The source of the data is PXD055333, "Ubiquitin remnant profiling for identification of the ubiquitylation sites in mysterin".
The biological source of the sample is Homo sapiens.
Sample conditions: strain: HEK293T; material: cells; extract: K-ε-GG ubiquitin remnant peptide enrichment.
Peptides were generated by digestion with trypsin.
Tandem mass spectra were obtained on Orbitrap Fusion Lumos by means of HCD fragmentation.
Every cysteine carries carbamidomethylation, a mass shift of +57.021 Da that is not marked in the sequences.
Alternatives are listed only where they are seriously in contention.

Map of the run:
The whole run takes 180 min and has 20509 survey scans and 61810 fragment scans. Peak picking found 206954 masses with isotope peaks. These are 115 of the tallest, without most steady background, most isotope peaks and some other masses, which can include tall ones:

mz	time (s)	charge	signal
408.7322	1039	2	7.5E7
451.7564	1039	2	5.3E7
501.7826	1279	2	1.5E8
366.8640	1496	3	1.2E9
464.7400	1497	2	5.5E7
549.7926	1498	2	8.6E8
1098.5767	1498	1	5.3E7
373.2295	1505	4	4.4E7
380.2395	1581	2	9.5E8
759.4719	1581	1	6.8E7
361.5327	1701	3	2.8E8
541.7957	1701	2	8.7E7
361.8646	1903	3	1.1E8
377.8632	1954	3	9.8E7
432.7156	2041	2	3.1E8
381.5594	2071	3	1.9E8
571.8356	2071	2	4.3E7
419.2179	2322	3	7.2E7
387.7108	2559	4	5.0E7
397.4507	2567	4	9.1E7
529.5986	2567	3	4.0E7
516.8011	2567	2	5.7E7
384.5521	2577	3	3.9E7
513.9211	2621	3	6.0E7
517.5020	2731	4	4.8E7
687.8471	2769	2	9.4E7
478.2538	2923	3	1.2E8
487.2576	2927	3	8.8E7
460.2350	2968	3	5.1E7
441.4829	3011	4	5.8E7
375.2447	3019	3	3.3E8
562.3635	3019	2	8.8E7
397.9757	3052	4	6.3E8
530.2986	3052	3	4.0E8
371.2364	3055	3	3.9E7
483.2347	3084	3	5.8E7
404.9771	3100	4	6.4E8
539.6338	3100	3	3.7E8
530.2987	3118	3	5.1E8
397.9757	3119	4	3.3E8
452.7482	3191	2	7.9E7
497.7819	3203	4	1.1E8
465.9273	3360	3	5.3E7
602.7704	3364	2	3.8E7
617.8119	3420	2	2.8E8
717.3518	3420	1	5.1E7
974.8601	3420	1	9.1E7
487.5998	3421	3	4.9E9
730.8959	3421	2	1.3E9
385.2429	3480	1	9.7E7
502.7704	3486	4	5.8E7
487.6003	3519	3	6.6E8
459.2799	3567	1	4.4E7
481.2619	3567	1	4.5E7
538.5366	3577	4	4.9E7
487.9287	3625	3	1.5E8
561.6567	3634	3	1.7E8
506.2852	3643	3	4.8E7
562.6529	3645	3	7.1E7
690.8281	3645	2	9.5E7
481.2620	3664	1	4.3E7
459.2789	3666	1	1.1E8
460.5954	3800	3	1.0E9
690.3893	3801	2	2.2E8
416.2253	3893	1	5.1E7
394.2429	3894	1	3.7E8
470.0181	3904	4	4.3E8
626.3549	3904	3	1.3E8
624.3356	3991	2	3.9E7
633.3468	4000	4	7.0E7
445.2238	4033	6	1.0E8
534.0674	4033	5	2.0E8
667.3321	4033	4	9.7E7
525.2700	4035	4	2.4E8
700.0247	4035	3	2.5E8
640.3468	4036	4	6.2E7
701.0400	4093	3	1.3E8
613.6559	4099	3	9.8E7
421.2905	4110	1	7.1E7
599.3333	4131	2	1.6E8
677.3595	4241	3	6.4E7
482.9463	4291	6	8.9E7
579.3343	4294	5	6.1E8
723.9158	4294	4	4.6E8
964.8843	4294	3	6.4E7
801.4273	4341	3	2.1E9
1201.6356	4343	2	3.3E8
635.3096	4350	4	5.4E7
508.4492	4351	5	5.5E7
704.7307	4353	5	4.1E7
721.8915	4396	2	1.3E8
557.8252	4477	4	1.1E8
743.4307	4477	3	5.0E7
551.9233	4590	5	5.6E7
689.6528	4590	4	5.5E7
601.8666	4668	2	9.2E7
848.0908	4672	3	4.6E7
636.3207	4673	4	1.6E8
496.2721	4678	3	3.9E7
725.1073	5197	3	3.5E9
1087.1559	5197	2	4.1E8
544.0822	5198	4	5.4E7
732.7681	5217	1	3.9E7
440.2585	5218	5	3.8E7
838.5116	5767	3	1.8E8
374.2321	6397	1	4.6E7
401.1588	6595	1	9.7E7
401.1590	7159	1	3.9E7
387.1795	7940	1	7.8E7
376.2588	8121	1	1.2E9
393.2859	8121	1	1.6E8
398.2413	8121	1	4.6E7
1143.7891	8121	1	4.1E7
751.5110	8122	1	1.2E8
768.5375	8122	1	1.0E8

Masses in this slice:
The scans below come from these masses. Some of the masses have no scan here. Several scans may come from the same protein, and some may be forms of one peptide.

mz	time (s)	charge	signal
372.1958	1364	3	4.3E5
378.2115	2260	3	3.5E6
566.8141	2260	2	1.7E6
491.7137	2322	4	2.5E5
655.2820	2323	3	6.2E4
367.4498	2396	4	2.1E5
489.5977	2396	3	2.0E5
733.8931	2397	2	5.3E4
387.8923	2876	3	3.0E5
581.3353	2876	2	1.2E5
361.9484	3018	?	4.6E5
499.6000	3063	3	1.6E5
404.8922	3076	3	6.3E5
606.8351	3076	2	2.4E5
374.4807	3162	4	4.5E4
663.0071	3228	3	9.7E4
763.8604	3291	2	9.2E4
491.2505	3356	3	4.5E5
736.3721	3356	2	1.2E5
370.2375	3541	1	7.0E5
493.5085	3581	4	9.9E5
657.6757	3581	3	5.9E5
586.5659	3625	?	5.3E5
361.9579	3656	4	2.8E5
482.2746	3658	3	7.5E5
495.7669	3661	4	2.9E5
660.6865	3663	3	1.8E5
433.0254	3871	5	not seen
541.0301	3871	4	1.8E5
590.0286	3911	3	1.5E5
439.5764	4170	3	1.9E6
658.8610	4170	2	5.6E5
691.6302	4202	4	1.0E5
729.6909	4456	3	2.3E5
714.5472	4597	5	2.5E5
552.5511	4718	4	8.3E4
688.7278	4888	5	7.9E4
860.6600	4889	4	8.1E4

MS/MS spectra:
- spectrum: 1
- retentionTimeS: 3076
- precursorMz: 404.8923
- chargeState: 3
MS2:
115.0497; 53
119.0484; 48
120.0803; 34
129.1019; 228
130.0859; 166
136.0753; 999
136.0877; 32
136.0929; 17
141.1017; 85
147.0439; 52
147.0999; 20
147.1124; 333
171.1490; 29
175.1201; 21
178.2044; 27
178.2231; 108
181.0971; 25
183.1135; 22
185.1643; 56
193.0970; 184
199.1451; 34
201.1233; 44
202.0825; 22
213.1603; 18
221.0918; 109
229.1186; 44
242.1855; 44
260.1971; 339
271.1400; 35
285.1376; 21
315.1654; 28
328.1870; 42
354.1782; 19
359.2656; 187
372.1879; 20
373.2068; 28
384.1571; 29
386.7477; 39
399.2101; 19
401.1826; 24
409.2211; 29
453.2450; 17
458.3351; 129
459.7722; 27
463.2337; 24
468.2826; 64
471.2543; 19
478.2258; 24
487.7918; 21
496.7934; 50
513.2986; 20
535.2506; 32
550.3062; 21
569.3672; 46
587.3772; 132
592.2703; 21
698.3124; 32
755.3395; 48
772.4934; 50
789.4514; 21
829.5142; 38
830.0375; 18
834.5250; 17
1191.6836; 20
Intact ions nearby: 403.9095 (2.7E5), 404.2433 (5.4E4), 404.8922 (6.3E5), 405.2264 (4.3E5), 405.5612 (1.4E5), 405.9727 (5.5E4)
Peak assignments: 147.1124: y_1 +K, 260.1971: y_2 +L, 359.2656: y_3 +V, 458.3351: y_4 +V, 587.3772: y_5 +E, 829.5142: y_6 +K(gg), 496.7934: y_7 2+ +Y, 221.0918: b_2 +YG, 384.1571: b_3 +Y, 755.3395: b_5 +K(gg)E, 129.1019: y_1-H2O, 130.0859: y_1-NH3, 242.1855: y_2-H2O, 569.3672: y_5-H2O, 487.7918: y_7-H2O 2+, 193.0970: a_2, 171.1490: int(VV-CO), 185.1643: int(VL-CO), 199.1451: int(VV), 201.1233: int(EV-CO), 213.1603: int(VL), 229.1186: int(EV), 328.1870: int(EVV), 354.1782: int(K(gg)E-H2O), 372.1879: int(K(gg)E), 453.2450: int(K(gg)EV-H2O), 463.2337: int(GYK(gg)), 471.2543: int(K(gg)EV), 535.2506: int(YK(gg)E), 592.2703: int(GYK(gg)E), 136.0753: Y immonium
Proposed sequence: YGYK(gg)EVVLK
P(correct): 0.99

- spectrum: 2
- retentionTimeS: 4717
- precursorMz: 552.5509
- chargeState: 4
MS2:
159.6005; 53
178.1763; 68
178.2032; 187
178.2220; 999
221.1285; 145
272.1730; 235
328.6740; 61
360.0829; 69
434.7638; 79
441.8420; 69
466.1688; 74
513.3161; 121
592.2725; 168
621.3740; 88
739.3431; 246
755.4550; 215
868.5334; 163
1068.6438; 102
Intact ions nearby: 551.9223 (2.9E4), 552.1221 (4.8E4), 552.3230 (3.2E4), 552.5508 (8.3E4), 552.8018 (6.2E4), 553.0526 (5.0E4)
Peak assignments: 272.1730: y_2 +PR, 513.3161: y_4 +QI, 755.4550: y_5 +K(gg), 868.5334: y_6 +I, 434.7638: y_6 2+, 1068.6438: y_8 +SL, 592.2725: b_4, 739.3431: b_5 +F
Proposed sequence: K(gg)YDAFLASESLIK(gg)QIPR
P(correct): 0.40
Runners-up: other (0.60)

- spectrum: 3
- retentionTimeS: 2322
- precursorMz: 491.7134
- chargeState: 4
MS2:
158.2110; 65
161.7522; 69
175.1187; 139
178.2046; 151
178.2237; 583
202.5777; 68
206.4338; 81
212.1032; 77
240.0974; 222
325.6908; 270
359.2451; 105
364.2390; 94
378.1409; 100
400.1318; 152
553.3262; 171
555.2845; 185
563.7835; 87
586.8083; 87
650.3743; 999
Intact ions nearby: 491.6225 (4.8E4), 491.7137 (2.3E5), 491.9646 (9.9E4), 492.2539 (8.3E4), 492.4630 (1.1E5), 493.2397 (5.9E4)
Peak assignments: 175.1187: y_1 +R, 359.2451: y_3 +LA, 553.3262: y_5 +GH, 650.3743: y_6 +P, 325.6908: y_6 2+, 555.2845: y_9 2+ +CGK(gg), 240.0974: b_2-H2O, 400.1318: b_3-H2O
Proposed sequence: EQCCYNCGK(gg)PGHLAR
P(correct): 0.90

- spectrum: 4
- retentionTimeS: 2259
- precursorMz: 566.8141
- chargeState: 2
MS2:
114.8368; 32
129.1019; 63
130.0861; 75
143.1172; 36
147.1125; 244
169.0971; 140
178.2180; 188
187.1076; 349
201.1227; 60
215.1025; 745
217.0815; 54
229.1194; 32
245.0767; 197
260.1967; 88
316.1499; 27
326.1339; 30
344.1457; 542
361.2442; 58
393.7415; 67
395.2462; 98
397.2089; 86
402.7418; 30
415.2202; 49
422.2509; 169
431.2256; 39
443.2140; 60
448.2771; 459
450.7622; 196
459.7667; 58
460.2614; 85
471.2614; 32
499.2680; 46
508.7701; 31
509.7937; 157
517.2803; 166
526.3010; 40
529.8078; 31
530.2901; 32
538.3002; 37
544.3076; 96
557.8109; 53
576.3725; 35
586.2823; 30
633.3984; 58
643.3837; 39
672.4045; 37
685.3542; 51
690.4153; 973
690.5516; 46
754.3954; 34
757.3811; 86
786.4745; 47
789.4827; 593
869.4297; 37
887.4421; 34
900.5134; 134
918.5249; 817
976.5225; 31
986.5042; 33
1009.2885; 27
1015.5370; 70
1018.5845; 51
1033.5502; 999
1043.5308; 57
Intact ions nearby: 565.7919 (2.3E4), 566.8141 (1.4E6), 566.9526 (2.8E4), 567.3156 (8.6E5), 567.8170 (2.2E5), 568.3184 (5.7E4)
Peak assignments: 147.1125: y_1 +K, 260.1967: y_2 +I, 361.2442: y_3 +T, 448.2771: y_4 +S, 690.4153: y_5 +K(gg), 789.4827: y_6 +V, 395.2462: y_6 2+, 918.5249: y_7 +E, 459.7667: y_7 2+, 1033.5502: y_8 +D, 517.2803: y_8 2+, 215.1025: b_2 +VD, 344.1457: b_3 +E, 443.2140: b_4 +V, 685.3542: b_5 +K(gg), 129.1019: y_1-H2O, 130.0861: y_1-NH3, 672.4045: y_5-H2O, 900.5134: y_7-H2O, 450.7622: y_7-H2O 2+, 1015.5370: y_8-H2O, 508.7701: y_8-NH3 2+, 326.1339: b_3-H2O, 187.1076: a_2, 316.1499: a_3, 415.2202: a_4, 557.8109: p-H2O 2+, 201.1227: int(EV-CO), 217.0815: int(DE-CO), 229.1194: int(EV), 245.0767: int(DE), 431.2256: int(K(gg)ST), 530.2901: int(VK(gg)ST), 544.3076: int(K(gg)STI), 586.2823: int(DEVK(gg))
Proposed sequence: VDEVK(gg)STIK
P(correct): 0.99

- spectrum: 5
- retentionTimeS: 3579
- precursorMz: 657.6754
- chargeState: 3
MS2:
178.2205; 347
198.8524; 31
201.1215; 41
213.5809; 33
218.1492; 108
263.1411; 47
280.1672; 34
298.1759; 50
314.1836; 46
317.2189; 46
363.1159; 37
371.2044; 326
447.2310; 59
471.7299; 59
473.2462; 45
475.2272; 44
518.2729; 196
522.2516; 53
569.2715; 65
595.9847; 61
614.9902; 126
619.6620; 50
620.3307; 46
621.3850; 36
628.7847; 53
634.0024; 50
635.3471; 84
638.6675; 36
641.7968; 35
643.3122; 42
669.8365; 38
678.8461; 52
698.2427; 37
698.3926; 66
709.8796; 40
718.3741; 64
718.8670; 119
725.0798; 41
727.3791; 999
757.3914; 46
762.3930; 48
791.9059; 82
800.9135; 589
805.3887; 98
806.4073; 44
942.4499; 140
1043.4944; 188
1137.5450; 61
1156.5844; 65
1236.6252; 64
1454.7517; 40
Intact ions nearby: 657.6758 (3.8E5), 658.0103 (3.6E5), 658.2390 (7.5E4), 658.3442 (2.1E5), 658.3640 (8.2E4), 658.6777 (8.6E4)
Peak assignments: 218.1492: y_2 +AK, 317.2189: y_3 +V, 805.3887: y_7, 942.4499: y_8 +H, 471.7299: y_8 2+, 1043.4944: y_9 +T, 522.2516: y_9 2+, 1156.5844: y_10 +L, 678.8461: y_12 2+ +SL, 727.3791: y_13 2+ +P, 800.9135: y_14 2+ +F, 614.9902: y_15 3+ +K(gg), 371.2044: b_3 +AGK(gg), 518.2729: b_4 +F, 762.3930: b_13 2+, 201.1215: y_2-NH3, 718.3741: y_13-H2O 2+, 718.8670: y_13-NH3 2+, 791.9059: y_14-H2O 2+, 280.1672: int(PSL-H2O), 298.1759: int(PSL)
Proposed sequence: AGK(gg)FPSLLTHNENMVAK
P(correct): 0.99

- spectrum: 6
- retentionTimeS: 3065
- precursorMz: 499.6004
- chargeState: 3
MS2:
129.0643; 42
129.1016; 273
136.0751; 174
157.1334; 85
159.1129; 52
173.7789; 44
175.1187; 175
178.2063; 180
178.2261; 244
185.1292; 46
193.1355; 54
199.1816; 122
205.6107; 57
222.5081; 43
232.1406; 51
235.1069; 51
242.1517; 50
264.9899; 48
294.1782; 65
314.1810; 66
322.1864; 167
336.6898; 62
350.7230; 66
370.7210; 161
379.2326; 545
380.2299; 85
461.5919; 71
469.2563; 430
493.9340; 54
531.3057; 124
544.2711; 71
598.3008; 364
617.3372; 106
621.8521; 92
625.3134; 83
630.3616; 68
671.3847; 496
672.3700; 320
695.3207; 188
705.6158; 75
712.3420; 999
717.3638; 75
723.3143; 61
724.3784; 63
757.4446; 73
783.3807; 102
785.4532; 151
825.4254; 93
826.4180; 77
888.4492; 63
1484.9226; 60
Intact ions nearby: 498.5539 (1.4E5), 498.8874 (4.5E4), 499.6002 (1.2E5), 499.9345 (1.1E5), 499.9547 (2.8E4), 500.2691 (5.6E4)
Peak assignments: 175.1187: y_1 +R, 322.1864: y_2 +F, 469.2563: y_3 +F, 598.3008: y_4 +E, 712.3420: y_5 +N, 825.4254: y_6 +I, 672.3700: b_5, 336.6898: b_5 2+, 785.4532: b_6 +I, 695.3207: y_5-NH3, 625.3134: y_9-H2O 2+, 157.1334: int(AI-CO), 185.1292: int(AI), 314.1810: int(K(gg)A), 544.2711: int(TEK(gg)A)
Proposed sequence: KTEK(gg)AINEFFR
P(correct): 0.95

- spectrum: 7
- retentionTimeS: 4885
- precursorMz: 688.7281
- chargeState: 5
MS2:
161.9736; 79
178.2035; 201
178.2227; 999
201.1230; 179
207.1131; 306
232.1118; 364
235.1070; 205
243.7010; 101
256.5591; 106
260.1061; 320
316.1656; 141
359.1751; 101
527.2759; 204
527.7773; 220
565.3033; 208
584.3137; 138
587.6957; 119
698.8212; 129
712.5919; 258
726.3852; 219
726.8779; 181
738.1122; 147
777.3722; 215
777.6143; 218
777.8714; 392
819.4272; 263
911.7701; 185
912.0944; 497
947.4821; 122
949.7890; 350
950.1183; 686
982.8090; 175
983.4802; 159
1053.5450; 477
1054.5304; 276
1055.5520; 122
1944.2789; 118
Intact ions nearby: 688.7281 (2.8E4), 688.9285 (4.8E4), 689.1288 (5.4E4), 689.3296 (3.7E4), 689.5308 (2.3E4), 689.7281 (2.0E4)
Peak assignments: 819.4272: y_7, 1053.5450: y_9 +PH, 527.2759: y_9 2+, 726.3852: y_13 2+, 565.3033: y_14 3+ +K(gg), 947.4821: y_16 2+ +EA, 912.0944: y_23 3+, 949.7890: y_24 3+ +L, 982.8090: y_25 3+ +V, 235.1070: b_2 +FS, 316.1656: b_3-H2O, 207.1131: a_2, 359.1751: int(VCV), 527.7773: y_9 2+ M+1, 950.1183: y_24 3+ M+1
Proposed sequence: FSVCVLGDQQHCDEAK(gg)AVDIPHMDIEALK
P(correct): 0.90

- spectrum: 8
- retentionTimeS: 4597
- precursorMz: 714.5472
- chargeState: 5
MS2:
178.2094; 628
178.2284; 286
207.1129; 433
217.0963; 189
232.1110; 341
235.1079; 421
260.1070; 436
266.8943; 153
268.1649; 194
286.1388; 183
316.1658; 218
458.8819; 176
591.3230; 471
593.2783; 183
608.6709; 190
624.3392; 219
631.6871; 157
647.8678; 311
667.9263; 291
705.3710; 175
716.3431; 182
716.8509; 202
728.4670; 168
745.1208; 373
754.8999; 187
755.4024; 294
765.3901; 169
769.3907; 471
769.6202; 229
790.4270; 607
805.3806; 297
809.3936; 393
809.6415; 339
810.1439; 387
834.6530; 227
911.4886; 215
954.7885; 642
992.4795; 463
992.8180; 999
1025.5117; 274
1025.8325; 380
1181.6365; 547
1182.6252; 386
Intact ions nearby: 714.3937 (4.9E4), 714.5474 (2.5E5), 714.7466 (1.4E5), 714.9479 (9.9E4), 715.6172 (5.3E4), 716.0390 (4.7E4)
Peak assignments: 1181.6365: y_10, 591.3230: y_10 2+, 647.8678: y_11 2+ +I, 705.3710: y_12 2+ +D, 754.8999: y_13 2+ +V, 790.4270: y_14 2+ +A, 911.4886: y_15 2+ +K(gg), 631.6871: y_16 3+ +A, 954.7885: y_24 3+, 992.4795: y_25 3+ +L, 1025.5117: y_26 3+ +V, 235.1079: b_2 +FS, 593.2783: b_5 +VCV, 217.0963: b_2-H2O, 316.1658: b_3-H2O, 207.1129: a_2, 286.1388: int(LGD), 755.4024: y_13 2+ M+1, 992.8180: y_25 3+ M+1
Proposed sequence: FSVCVLGDQQHCDEAK(gg)AVDIPHMDIEALKK picked at isotope +1
P(correct): 0.90

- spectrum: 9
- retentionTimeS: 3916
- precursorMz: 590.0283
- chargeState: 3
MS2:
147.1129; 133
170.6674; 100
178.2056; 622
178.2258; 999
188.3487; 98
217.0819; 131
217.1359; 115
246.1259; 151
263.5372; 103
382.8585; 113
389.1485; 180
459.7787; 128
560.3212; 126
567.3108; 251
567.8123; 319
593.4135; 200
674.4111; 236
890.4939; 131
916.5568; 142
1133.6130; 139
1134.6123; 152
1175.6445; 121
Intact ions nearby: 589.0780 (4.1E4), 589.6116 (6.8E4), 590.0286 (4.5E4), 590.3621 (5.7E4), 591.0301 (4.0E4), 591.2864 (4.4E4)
Peak assignments: 147.1129: y_1 +K, 674.4111: y_6, 916.5568: y_7 +K(gg), 1175.6445: y_10 +TSA, 593.4135: b_5
Proposed sequence: RIPIITSAK(gg)TLELAK
P(correct): 0.90

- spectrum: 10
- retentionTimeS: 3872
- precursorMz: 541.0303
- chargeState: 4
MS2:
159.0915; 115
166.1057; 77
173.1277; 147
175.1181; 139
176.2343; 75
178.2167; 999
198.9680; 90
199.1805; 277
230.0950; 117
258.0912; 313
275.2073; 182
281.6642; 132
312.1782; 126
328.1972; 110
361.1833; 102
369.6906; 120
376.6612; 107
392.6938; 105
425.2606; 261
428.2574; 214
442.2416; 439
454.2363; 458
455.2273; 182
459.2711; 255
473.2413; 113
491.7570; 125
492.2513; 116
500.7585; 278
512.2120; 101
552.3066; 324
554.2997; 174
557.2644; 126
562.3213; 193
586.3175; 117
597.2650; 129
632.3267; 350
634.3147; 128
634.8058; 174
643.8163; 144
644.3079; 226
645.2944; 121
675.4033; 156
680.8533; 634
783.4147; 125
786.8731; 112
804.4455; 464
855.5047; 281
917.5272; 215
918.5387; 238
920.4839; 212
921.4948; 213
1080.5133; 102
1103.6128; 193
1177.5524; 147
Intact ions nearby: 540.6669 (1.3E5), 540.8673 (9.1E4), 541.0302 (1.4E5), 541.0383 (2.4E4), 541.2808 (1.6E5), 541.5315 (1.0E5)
Peak assignments: 175.1181: y_1 +R, 312.1782: y_2 +H, 425.2606: y_3 +L, 562.3213: y_4 +H, 281.6642: y_4 2+, 675.4033: y_5 +I, 804.4455: y_6 +E, 917.5272: y_7 +I, 459.2711: y_7 2+, 1103.6128: y_8 +W, 552.3066: y_8 2+, 632.3267: y_9 2+ +C, 680.8533: y_10 2+ +P, 454.2363: y_10 3+, 554.2997: b_4-NH3, 783.4147: b_6-H2O, 392.6938: b_6-NH3 2+, 586.3175: int(IK(gg)ET), 159.0915: W immonium, 918.5387: y_7 M+1
Proposed sequence: QSIK(gg)ETPCWIEIHLHR
P(correct): 0.99

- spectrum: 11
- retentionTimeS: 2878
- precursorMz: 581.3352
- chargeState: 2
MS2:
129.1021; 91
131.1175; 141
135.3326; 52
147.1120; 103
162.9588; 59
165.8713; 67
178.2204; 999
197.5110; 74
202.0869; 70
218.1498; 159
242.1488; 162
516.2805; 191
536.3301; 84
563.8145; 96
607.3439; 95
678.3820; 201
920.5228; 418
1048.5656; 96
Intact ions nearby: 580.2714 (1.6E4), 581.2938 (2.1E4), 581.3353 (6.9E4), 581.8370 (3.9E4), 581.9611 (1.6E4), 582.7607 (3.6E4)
Peak assignments: 147.1120: y_1 +K, 218.1498: y_2 +A, 607.3439: y_5 +FEI, 678.3820: y_6 +A, 920.5228: y_7 +K(gg), 1048.5656: y_8 +Q, 242.1488: b_2 +LQ, 129.1021: y_1-H2O, 516.2805: y_8-NH3 2+
Proposed sequence: LQK(gg)AFEIAK
P(correct): 0.99

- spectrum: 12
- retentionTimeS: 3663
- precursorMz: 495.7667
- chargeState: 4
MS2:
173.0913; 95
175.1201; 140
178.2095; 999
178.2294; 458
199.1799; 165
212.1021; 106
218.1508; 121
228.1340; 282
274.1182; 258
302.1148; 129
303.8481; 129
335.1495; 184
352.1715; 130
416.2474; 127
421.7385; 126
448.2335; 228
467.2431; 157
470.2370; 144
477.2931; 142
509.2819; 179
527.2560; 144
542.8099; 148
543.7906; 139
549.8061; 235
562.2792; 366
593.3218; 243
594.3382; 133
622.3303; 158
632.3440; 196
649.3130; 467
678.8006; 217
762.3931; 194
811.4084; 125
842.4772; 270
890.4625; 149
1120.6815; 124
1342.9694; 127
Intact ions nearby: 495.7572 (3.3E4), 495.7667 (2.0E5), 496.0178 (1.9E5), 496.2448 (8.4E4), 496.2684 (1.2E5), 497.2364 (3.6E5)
Peak assignments: 175.1201: y_1 +R, 335.1495: y_2 +C, 448.2335: y_3 +L, 562.2792: y_4 +N, 649.3130: y_5 +S, 762.3931: y_6 +L, 890.4625: y_7 +Q, 228.1340: b_2 +VQ, 811.4084: y_12-H2O 2+, 622.3303: int(EHLK(gg))
Proposed sequence: VQLQEHLK(gg)QLSNLCR
P(correct): 0.99

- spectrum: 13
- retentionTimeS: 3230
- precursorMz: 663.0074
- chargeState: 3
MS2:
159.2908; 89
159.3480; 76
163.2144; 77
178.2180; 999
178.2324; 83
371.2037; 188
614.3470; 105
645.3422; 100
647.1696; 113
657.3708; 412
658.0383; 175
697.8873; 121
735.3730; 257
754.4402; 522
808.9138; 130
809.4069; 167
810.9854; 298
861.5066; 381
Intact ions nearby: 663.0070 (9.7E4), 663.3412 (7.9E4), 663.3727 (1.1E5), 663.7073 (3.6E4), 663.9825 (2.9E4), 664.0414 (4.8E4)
Relative to scan 5, the neutral mass is about 16.00 Da heavier. Shared peaks include that scan's b_3. Moved by the same mass, divided by the ion's charge: that scan's y_13 2+ to 735.3730, y_14 2+ to 808.9138.
Peak assignments: 735.3730: y_13 2+, 808.9138: y_14 2+ +F, 371.2037: b_3 +AGK(gg)
Proposed sequence: AGK(gg)FPSLLTHNENM(ox)VAK
P(correct): 0.60
Runners-up: other (0.40)

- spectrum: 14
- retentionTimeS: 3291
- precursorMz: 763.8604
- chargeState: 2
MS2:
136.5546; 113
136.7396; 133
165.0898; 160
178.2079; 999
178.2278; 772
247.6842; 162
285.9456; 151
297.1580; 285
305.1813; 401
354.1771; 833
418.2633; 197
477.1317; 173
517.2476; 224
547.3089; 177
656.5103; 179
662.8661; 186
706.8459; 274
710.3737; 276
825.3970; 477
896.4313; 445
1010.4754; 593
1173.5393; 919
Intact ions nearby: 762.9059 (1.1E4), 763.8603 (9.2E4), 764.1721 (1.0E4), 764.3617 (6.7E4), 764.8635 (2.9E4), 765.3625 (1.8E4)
Peak assignments: 305.1813: y_3 +SAK, 418.2633: y_4 +L, 547.3089: y_5 +E, 710.3737: y_6 +Y, 825.3970: y_7 +D, 896.4313: y_8 +A, 1010.4754: y_9 +N, 1173.5393: y_10 +Y, 354.1771: b_2 +(pyro)-QK(gg), 517.2476: b_3 +Y
Proposed sequence: (pyro)-QK(gg)YNADYELSAK
P(correct): 0.99

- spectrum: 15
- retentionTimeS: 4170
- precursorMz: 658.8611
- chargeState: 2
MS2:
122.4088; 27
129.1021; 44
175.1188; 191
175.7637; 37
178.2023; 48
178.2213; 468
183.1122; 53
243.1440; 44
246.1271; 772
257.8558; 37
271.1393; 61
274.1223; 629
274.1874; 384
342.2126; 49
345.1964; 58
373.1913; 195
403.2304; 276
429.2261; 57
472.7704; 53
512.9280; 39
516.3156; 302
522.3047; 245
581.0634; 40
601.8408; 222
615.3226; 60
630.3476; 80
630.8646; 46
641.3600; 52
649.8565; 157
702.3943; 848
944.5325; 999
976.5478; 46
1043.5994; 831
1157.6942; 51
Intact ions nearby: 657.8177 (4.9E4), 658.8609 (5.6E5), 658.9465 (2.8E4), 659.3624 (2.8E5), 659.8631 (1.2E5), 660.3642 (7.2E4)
Peak assignments: 175.1188: y_1 +R, 274.1874: y_2 +V, 403.2304: y_3 +E, 516.3156: y_4 +L, 702.3943: y_5 +W, 944.5325: y_6 +K(gg), 472.7704: y_6 2+, 1043.5994: y_7 +V, 522.3047: y_7 2+, 274.1223: b_2 +CL, 373.1913: b_3 +V, 246.1271: a_2, 345.1964: a_3, 649.8565: p-H2O 2+, 342.2126: int(VK(gg)), 429.2261: int(K(gg)W)
Proposed sequence: CLVK(gg)WLEVR
P(correct): 0.99

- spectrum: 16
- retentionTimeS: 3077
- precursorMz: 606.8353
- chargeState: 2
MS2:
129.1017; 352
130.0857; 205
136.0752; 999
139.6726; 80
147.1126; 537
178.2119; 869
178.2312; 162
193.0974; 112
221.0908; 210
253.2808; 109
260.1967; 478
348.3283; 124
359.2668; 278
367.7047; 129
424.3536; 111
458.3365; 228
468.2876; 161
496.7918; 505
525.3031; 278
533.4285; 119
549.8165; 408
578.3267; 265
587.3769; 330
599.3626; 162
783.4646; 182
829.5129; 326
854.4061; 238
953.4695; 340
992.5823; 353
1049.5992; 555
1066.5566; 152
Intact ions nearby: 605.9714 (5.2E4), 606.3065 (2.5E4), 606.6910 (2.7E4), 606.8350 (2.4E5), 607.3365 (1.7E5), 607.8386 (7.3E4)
Same neutral mass as scan 1, in a different charge state and at about the same time. The peaks in common include scan 1's b_2, y_1, y_2, y_3, y_4, y_5, y_6 and y_7 2+.
Peak assignments: 147.1126: y_1 +K, 260.1967: y_2 +L, 359.2668: y_3 +V, 458.3365: y_4 +V, 587.3769: y_5 +E, 829.5129: y_6 +K(gg), 992.5823: y_7 +Y, 496.7918: y_7 2+, 1049.5992: y_8 +G, 525.3031: y_8 2+, 221.0908: b_2 +YG, 854.4061: b_6, 953.4695: b_7 +V, 1066.5566: b_8 +L, 129.1017: y_1-H2O, 130.0857: y_1-NH3, 193.0974: a_2, 136.0752: Y immonium
Proposed sequence: YGYK(gg)EVVLK
P(correct): 0.99

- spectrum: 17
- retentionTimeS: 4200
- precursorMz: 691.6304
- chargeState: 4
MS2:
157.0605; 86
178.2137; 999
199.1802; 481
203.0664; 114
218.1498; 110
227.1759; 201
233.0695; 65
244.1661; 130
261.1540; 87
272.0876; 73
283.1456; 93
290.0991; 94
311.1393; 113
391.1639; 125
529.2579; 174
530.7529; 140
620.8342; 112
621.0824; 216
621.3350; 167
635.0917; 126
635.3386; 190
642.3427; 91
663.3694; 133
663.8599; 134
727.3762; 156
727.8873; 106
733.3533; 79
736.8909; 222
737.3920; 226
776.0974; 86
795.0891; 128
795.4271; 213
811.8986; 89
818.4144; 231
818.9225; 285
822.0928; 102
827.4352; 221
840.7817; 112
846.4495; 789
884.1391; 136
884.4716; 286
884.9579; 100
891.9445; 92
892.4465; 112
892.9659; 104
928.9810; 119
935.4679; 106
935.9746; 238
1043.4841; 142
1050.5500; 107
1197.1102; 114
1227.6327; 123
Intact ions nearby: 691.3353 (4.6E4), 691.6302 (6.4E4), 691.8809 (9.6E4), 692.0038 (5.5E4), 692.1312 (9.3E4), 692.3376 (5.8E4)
Against scan 5, this peptide measures about 792.49 Da heavier. Recurring here: scan 5's y_2, y_9 and y_13 2+.
Peak assignments: 218.1498: y_2 +AK, 1043.4841: y_9, 635.3386: y_11 2+ +LL, 727.3762: y_13 2+ +PS, 928.9810: y_17 2+, 776.0974: y_20 3+ +LNK(gg), 795.0891: y_21 3+ +G, 827.4352: y_22 3+ +P, 620.8342: y_22 4+, 846.4495: y_23 3+ +G, 635.0917: y_23 4+, 884.1391: y_24 3+ +L, 227.1759: b_2 +IL, 884.4716: y_16-H2O 2+, 884.9579: y_16-NH3 2+, 199.1802: a_2, 621.0824: y_22 4+ M+1, 621.3350: y_22 4+ M+2, 795.4271: y_21 3+ M+1
Proposed sequence: ILGPGLNK(gg)AGKFPSLLTHNENMVAK
P(correct): 0.80
Runners-up: ILGPGLNKAGK(gg)FPSLLTHNENMVAK (0.10)

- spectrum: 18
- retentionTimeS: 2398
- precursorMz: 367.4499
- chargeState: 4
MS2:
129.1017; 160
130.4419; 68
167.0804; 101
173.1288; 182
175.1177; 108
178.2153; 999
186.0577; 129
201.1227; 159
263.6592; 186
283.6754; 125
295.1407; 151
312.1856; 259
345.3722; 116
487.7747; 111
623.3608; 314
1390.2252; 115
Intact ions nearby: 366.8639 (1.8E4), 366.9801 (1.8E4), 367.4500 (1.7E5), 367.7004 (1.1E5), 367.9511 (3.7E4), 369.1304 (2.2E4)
Peak assignments: 263.6592: y_3 2+ +HK(gg)K, 623.3608: y_4 +P, 312.1856: y_4 2+, 201.1227: b_2 +LS, 129.1017: y_1-H2O, 173.1288: a_2
Proposed sequence: LSPNTMVTPHK(gg)K
P(correct): 0.90

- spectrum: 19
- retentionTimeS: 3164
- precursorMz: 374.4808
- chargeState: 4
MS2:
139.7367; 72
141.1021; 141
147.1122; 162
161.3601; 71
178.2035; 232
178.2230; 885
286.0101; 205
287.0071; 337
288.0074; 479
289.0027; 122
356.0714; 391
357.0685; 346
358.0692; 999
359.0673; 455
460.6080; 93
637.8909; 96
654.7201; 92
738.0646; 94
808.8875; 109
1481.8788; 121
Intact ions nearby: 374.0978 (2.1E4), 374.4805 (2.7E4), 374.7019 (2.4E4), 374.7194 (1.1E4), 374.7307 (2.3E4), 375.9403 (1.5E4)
Peak assignments: nothing assigned
Proposed sequence: unidentified

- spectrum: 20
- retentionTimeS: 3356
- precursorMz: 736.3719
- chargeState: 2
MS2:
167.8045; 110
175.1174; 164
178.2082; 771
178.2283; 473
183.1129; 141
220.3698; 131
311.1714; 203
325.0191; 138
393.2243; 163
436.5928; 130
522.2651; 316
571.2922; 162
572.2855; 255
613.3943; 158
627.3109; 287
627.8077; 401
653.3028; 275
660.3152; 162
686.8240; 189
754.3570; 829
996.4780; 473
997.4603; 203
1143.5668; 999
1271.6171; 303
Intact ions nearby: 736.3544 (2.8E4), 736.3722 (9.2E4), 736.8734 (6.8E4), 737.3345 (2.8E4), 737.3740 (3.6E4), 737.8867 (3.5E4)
Peak assignments: 175.1174: y_1 +R, 393.2243: y_3 +FA, 522.2651: y_4 +E, 653.3028: y_5 +M, 754.3570: y_6 +T, 996.4780: y_7 +K(gg), 1143.5668: y_8 +F, 572.2855: y_8 2+, 1271.6171: y_9 +Q, 686.8240: y_10 2+ +T, 627.3109: y_9-H2O 2+, 627.8077: y_9-NH3 2+, 183.1129: b_2-H2O, 311.1714: b_3-H2O
Proposed sequence: VTQFK(gg)TMEFAR
P(correct): 0.99

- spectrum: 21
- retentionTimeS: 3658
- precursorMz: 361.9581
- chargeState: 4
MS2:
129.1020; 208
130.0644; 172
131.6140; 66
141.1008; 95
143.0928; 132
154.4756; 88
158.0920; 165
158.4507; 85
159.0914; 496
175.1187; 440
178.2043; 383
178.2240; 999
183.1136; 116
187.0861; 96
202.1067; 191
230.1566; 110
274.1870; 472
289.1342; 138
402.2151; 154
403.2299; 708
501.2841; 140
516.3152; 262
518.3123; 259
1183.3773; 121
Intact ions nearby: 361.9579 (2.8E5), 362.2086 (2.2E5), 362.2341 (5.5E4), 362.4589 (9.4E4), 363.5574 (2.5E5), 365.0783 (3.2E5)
Compared with scan 15, the neutral mass is about 128.10 Da heavier. Shared peaks include scan 15's y_1, y_2, y_3 and y_4. Shifted by that mass: that scan's b_2 to 402.2151 (b_3 here), b_3 to 501.2841 (b_4 here).
Peak assignments: 175.1187: y_1 +R, 274.1870: y_2 +V, 403.2299: y_3 +E, 516.3152: y_4 +L, 289.1342: b_2 +KC, 402.2151: b_3 +L, 501.2841: b_4 +V, 158.0920: y_1-NH3, 159.0914: W immonium
Proposed sequence: KCLVK(gg)WLEVR
P(correct): 0.99

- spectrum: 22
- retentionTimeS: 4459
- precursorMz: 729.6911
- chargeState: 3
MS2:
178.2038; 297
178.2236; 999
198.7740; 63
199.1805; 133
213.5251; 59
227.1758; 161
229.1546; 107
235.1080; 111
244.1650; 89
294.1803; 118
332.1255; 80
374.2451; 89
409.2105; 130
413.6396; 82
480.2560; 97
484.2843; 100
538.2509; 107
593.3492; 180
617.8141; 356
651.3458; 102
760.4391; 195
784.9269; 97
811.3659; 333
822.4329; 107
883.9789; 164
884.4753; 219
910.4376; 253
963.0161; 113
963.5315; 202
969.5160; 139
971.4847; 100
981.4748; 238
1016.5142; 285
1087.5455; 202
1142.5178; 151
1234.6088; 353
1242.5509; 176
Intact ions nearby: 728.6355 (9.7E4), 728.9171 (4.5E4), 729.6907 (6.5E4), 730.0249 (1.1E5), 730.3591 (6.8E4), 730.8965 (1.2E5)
Peak assignments: 294.1803: y_2 +FK, 409.2105: y_3 +D, 538.2509: y_4 +E, 651.3458: y_5 +L, 811.3659: y_6 +C, 910.4376: y_7 +V, 981.4748: y_8 +A, 1242.5509: y_10 +TC, 484.2843: b_3 +K(gg)LQ, 760.4391: b_5 +LY
Proposed sequence: K(gg)LQLYGQTCAVCLEDFK
P(correct): 0.99

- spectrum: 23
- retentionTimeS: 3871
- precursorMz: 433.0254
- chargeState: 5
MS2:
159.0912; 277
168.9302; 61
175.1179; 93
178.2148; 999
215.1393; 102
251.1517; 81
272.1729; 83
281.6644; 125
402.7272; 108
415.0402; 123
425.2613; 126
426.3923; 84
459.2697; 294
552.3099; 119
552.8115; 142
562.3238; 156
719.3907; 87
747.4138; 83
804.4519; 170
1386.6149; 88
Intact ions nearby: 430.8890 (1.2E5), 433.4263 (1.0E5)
Same neutral mass as scan 10, in a different charge state and at about the same time. Recurring here: that scan's y_1, y_3, y_4, y_4 2+, y_6, y_7 2+ and y_8 2+.
Peak assignments: 175.1179: y_1 +R, 425.2613: y_3 +LH, 562.3238: y_4 +H, 281.6644: y_4 2+, 804.4519: y_6 +EI, 402.7272: y_6 2+, 459.2697: y_7 2+ +I, 552.3099: y_8 2+ +W, 251.1517: int(IH), 159.0912: W immonium, 552.8115: y_8 2+ M+1
Proposed sequence: QSIK(gg)ETPCWIEIHLHR
P(correct): 0.90

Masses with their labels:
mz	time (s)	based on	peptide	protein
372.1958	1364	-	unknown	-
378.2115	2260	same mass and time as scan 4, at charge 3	VDEVK(gg)STIK	RPL10A
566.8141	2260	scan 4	VDEVK(gg)STIK	RPL10A
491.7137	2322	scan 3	EQCCYNCGK(gg)PGHLAR	CNBP
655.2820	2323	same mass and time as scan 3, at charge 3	EQCCYNCGK(gg)PGHLAR	CNBP
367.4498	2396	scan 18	LSPNTMVTPHK(gg)K	JOSD1
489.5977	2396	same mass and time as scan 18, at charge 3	LSPNTMVTPHK(gg)K	JOSD1
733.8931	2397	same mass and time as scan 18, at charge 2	LSPNTMVTPHK(gg)K	JOSD1
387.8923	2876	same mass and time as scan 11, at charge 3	LQK(gg)AFEIAK	MFAP3 (or a close relative)
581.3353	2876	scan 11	LQK(gg)AFEIAK	MFAP3 (or a close relative)
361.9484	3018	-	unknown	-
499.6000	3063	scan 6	KTEK(gg)AINEFFR	MFAP3 (or a close relative)
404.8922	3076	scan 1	YGYK(gg)EVVLK	RNF122
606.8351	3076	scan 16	YGYK(gg)EVVLK	RNF122
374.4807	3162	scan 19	unknown	-
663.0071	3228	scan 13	AGK(gg)FPSLLTHNENM(ox)VAK (uncertain)	RPL10A, if the peptide is right
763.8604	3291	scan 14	(pyro)-QK(gg)YNADYELSAK	MTX3
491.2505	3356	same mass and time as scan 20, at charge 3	VTQFK(gg)TMEFAR	MFAP3 (or a close relative)
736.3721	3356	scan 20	VTQFK(gg)TMEFAR	MFAP3 (or a close relative)
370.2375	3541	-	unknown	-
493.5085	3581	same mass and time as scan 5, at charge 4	AGK(gg)FPSLLTHNENMVAK	RPL10A
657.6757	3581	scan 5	AGK(gg)FPSLLTHNENMVAK	RPL10A
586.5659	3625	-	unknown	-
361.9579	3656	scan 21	KCLVK(gg)WLEVR	RNF122
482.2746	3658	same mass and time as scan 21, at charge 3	KCLVK(gg)WLEVR	RNF122
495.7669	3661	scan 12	VQLQEHLK(gg)QLSNLCR	MTX3
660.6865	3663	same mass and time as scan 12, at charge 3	VQLQEHLK(gg)QLSNLCR	MTX3
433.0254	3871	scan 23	QSIK(gg)ETPCWIEIHLHR	SMAD4
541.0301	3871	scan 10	QSIK(gg)ETPCWIEIHLHR	SMAD4
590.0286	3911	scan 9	RIPIITSAK(gg)TLELAK	MFAP3 (or a close relative)
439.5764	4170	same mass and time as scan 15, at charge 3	CLVK(gg)WLEVR	RNF122
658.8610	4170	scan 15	CLVK(gg)WLEVR	RNF122
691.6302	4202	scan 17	ILGPGLNK(gg)AGKFPSLLTHNENMVAK (site uncertain)	RPL10A
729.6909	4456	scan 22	K(gg)LQLYGQTCAVCLEDFK	RNF122
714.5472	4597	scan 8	FSVCVLGDQQHCDEAK(gg)AVDIPHMDIEALKK picked at isotope +1	RPL10A
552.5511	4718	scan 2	K(gg)YDAFLASESLIK(gg)QIPR (only a guess)	RPL10A, if the peptide is right
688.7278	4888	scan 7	FSVCVLGDQQHCDEAK(gg)AVDIPHMDIEALK	RPL10A
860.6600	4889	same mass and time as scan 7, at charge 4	FSVCVLGDQQHCDEAK(gg)AVDIPHMDIEALK	RPL10A

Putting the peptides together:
- Scans 1, 15, 16, 21 and 22: 4 peptides of RING finger protein 122 (RNF122, Q9H9V4). These scans cover residues 72-80, 85-101 and 118-127 of its 155 residues.
- Scans 4, 5, 7, 8 and 17: 5 peptides of Large ribosomal subunit protein uL1 (RPL10A, P62906). These scans cover residues 63-92 and 123-156 of its 217 residues. Scans 2 and 13 may belong here too.
- Scans 6, 9, 11 and 20: 4 peptides of Microfibril-associated glycoprotein 3 (MFAP3, P55082). These scans cover residues 179-189 and 196-230 of its 362 residues. Each could also come from a close relative.
- Scans 12 and 14: 2 peptides of Metaxin-3 (MTX3, Q5HYI7). These scans cover residues 76-87 and 217-231 of its 312 residues.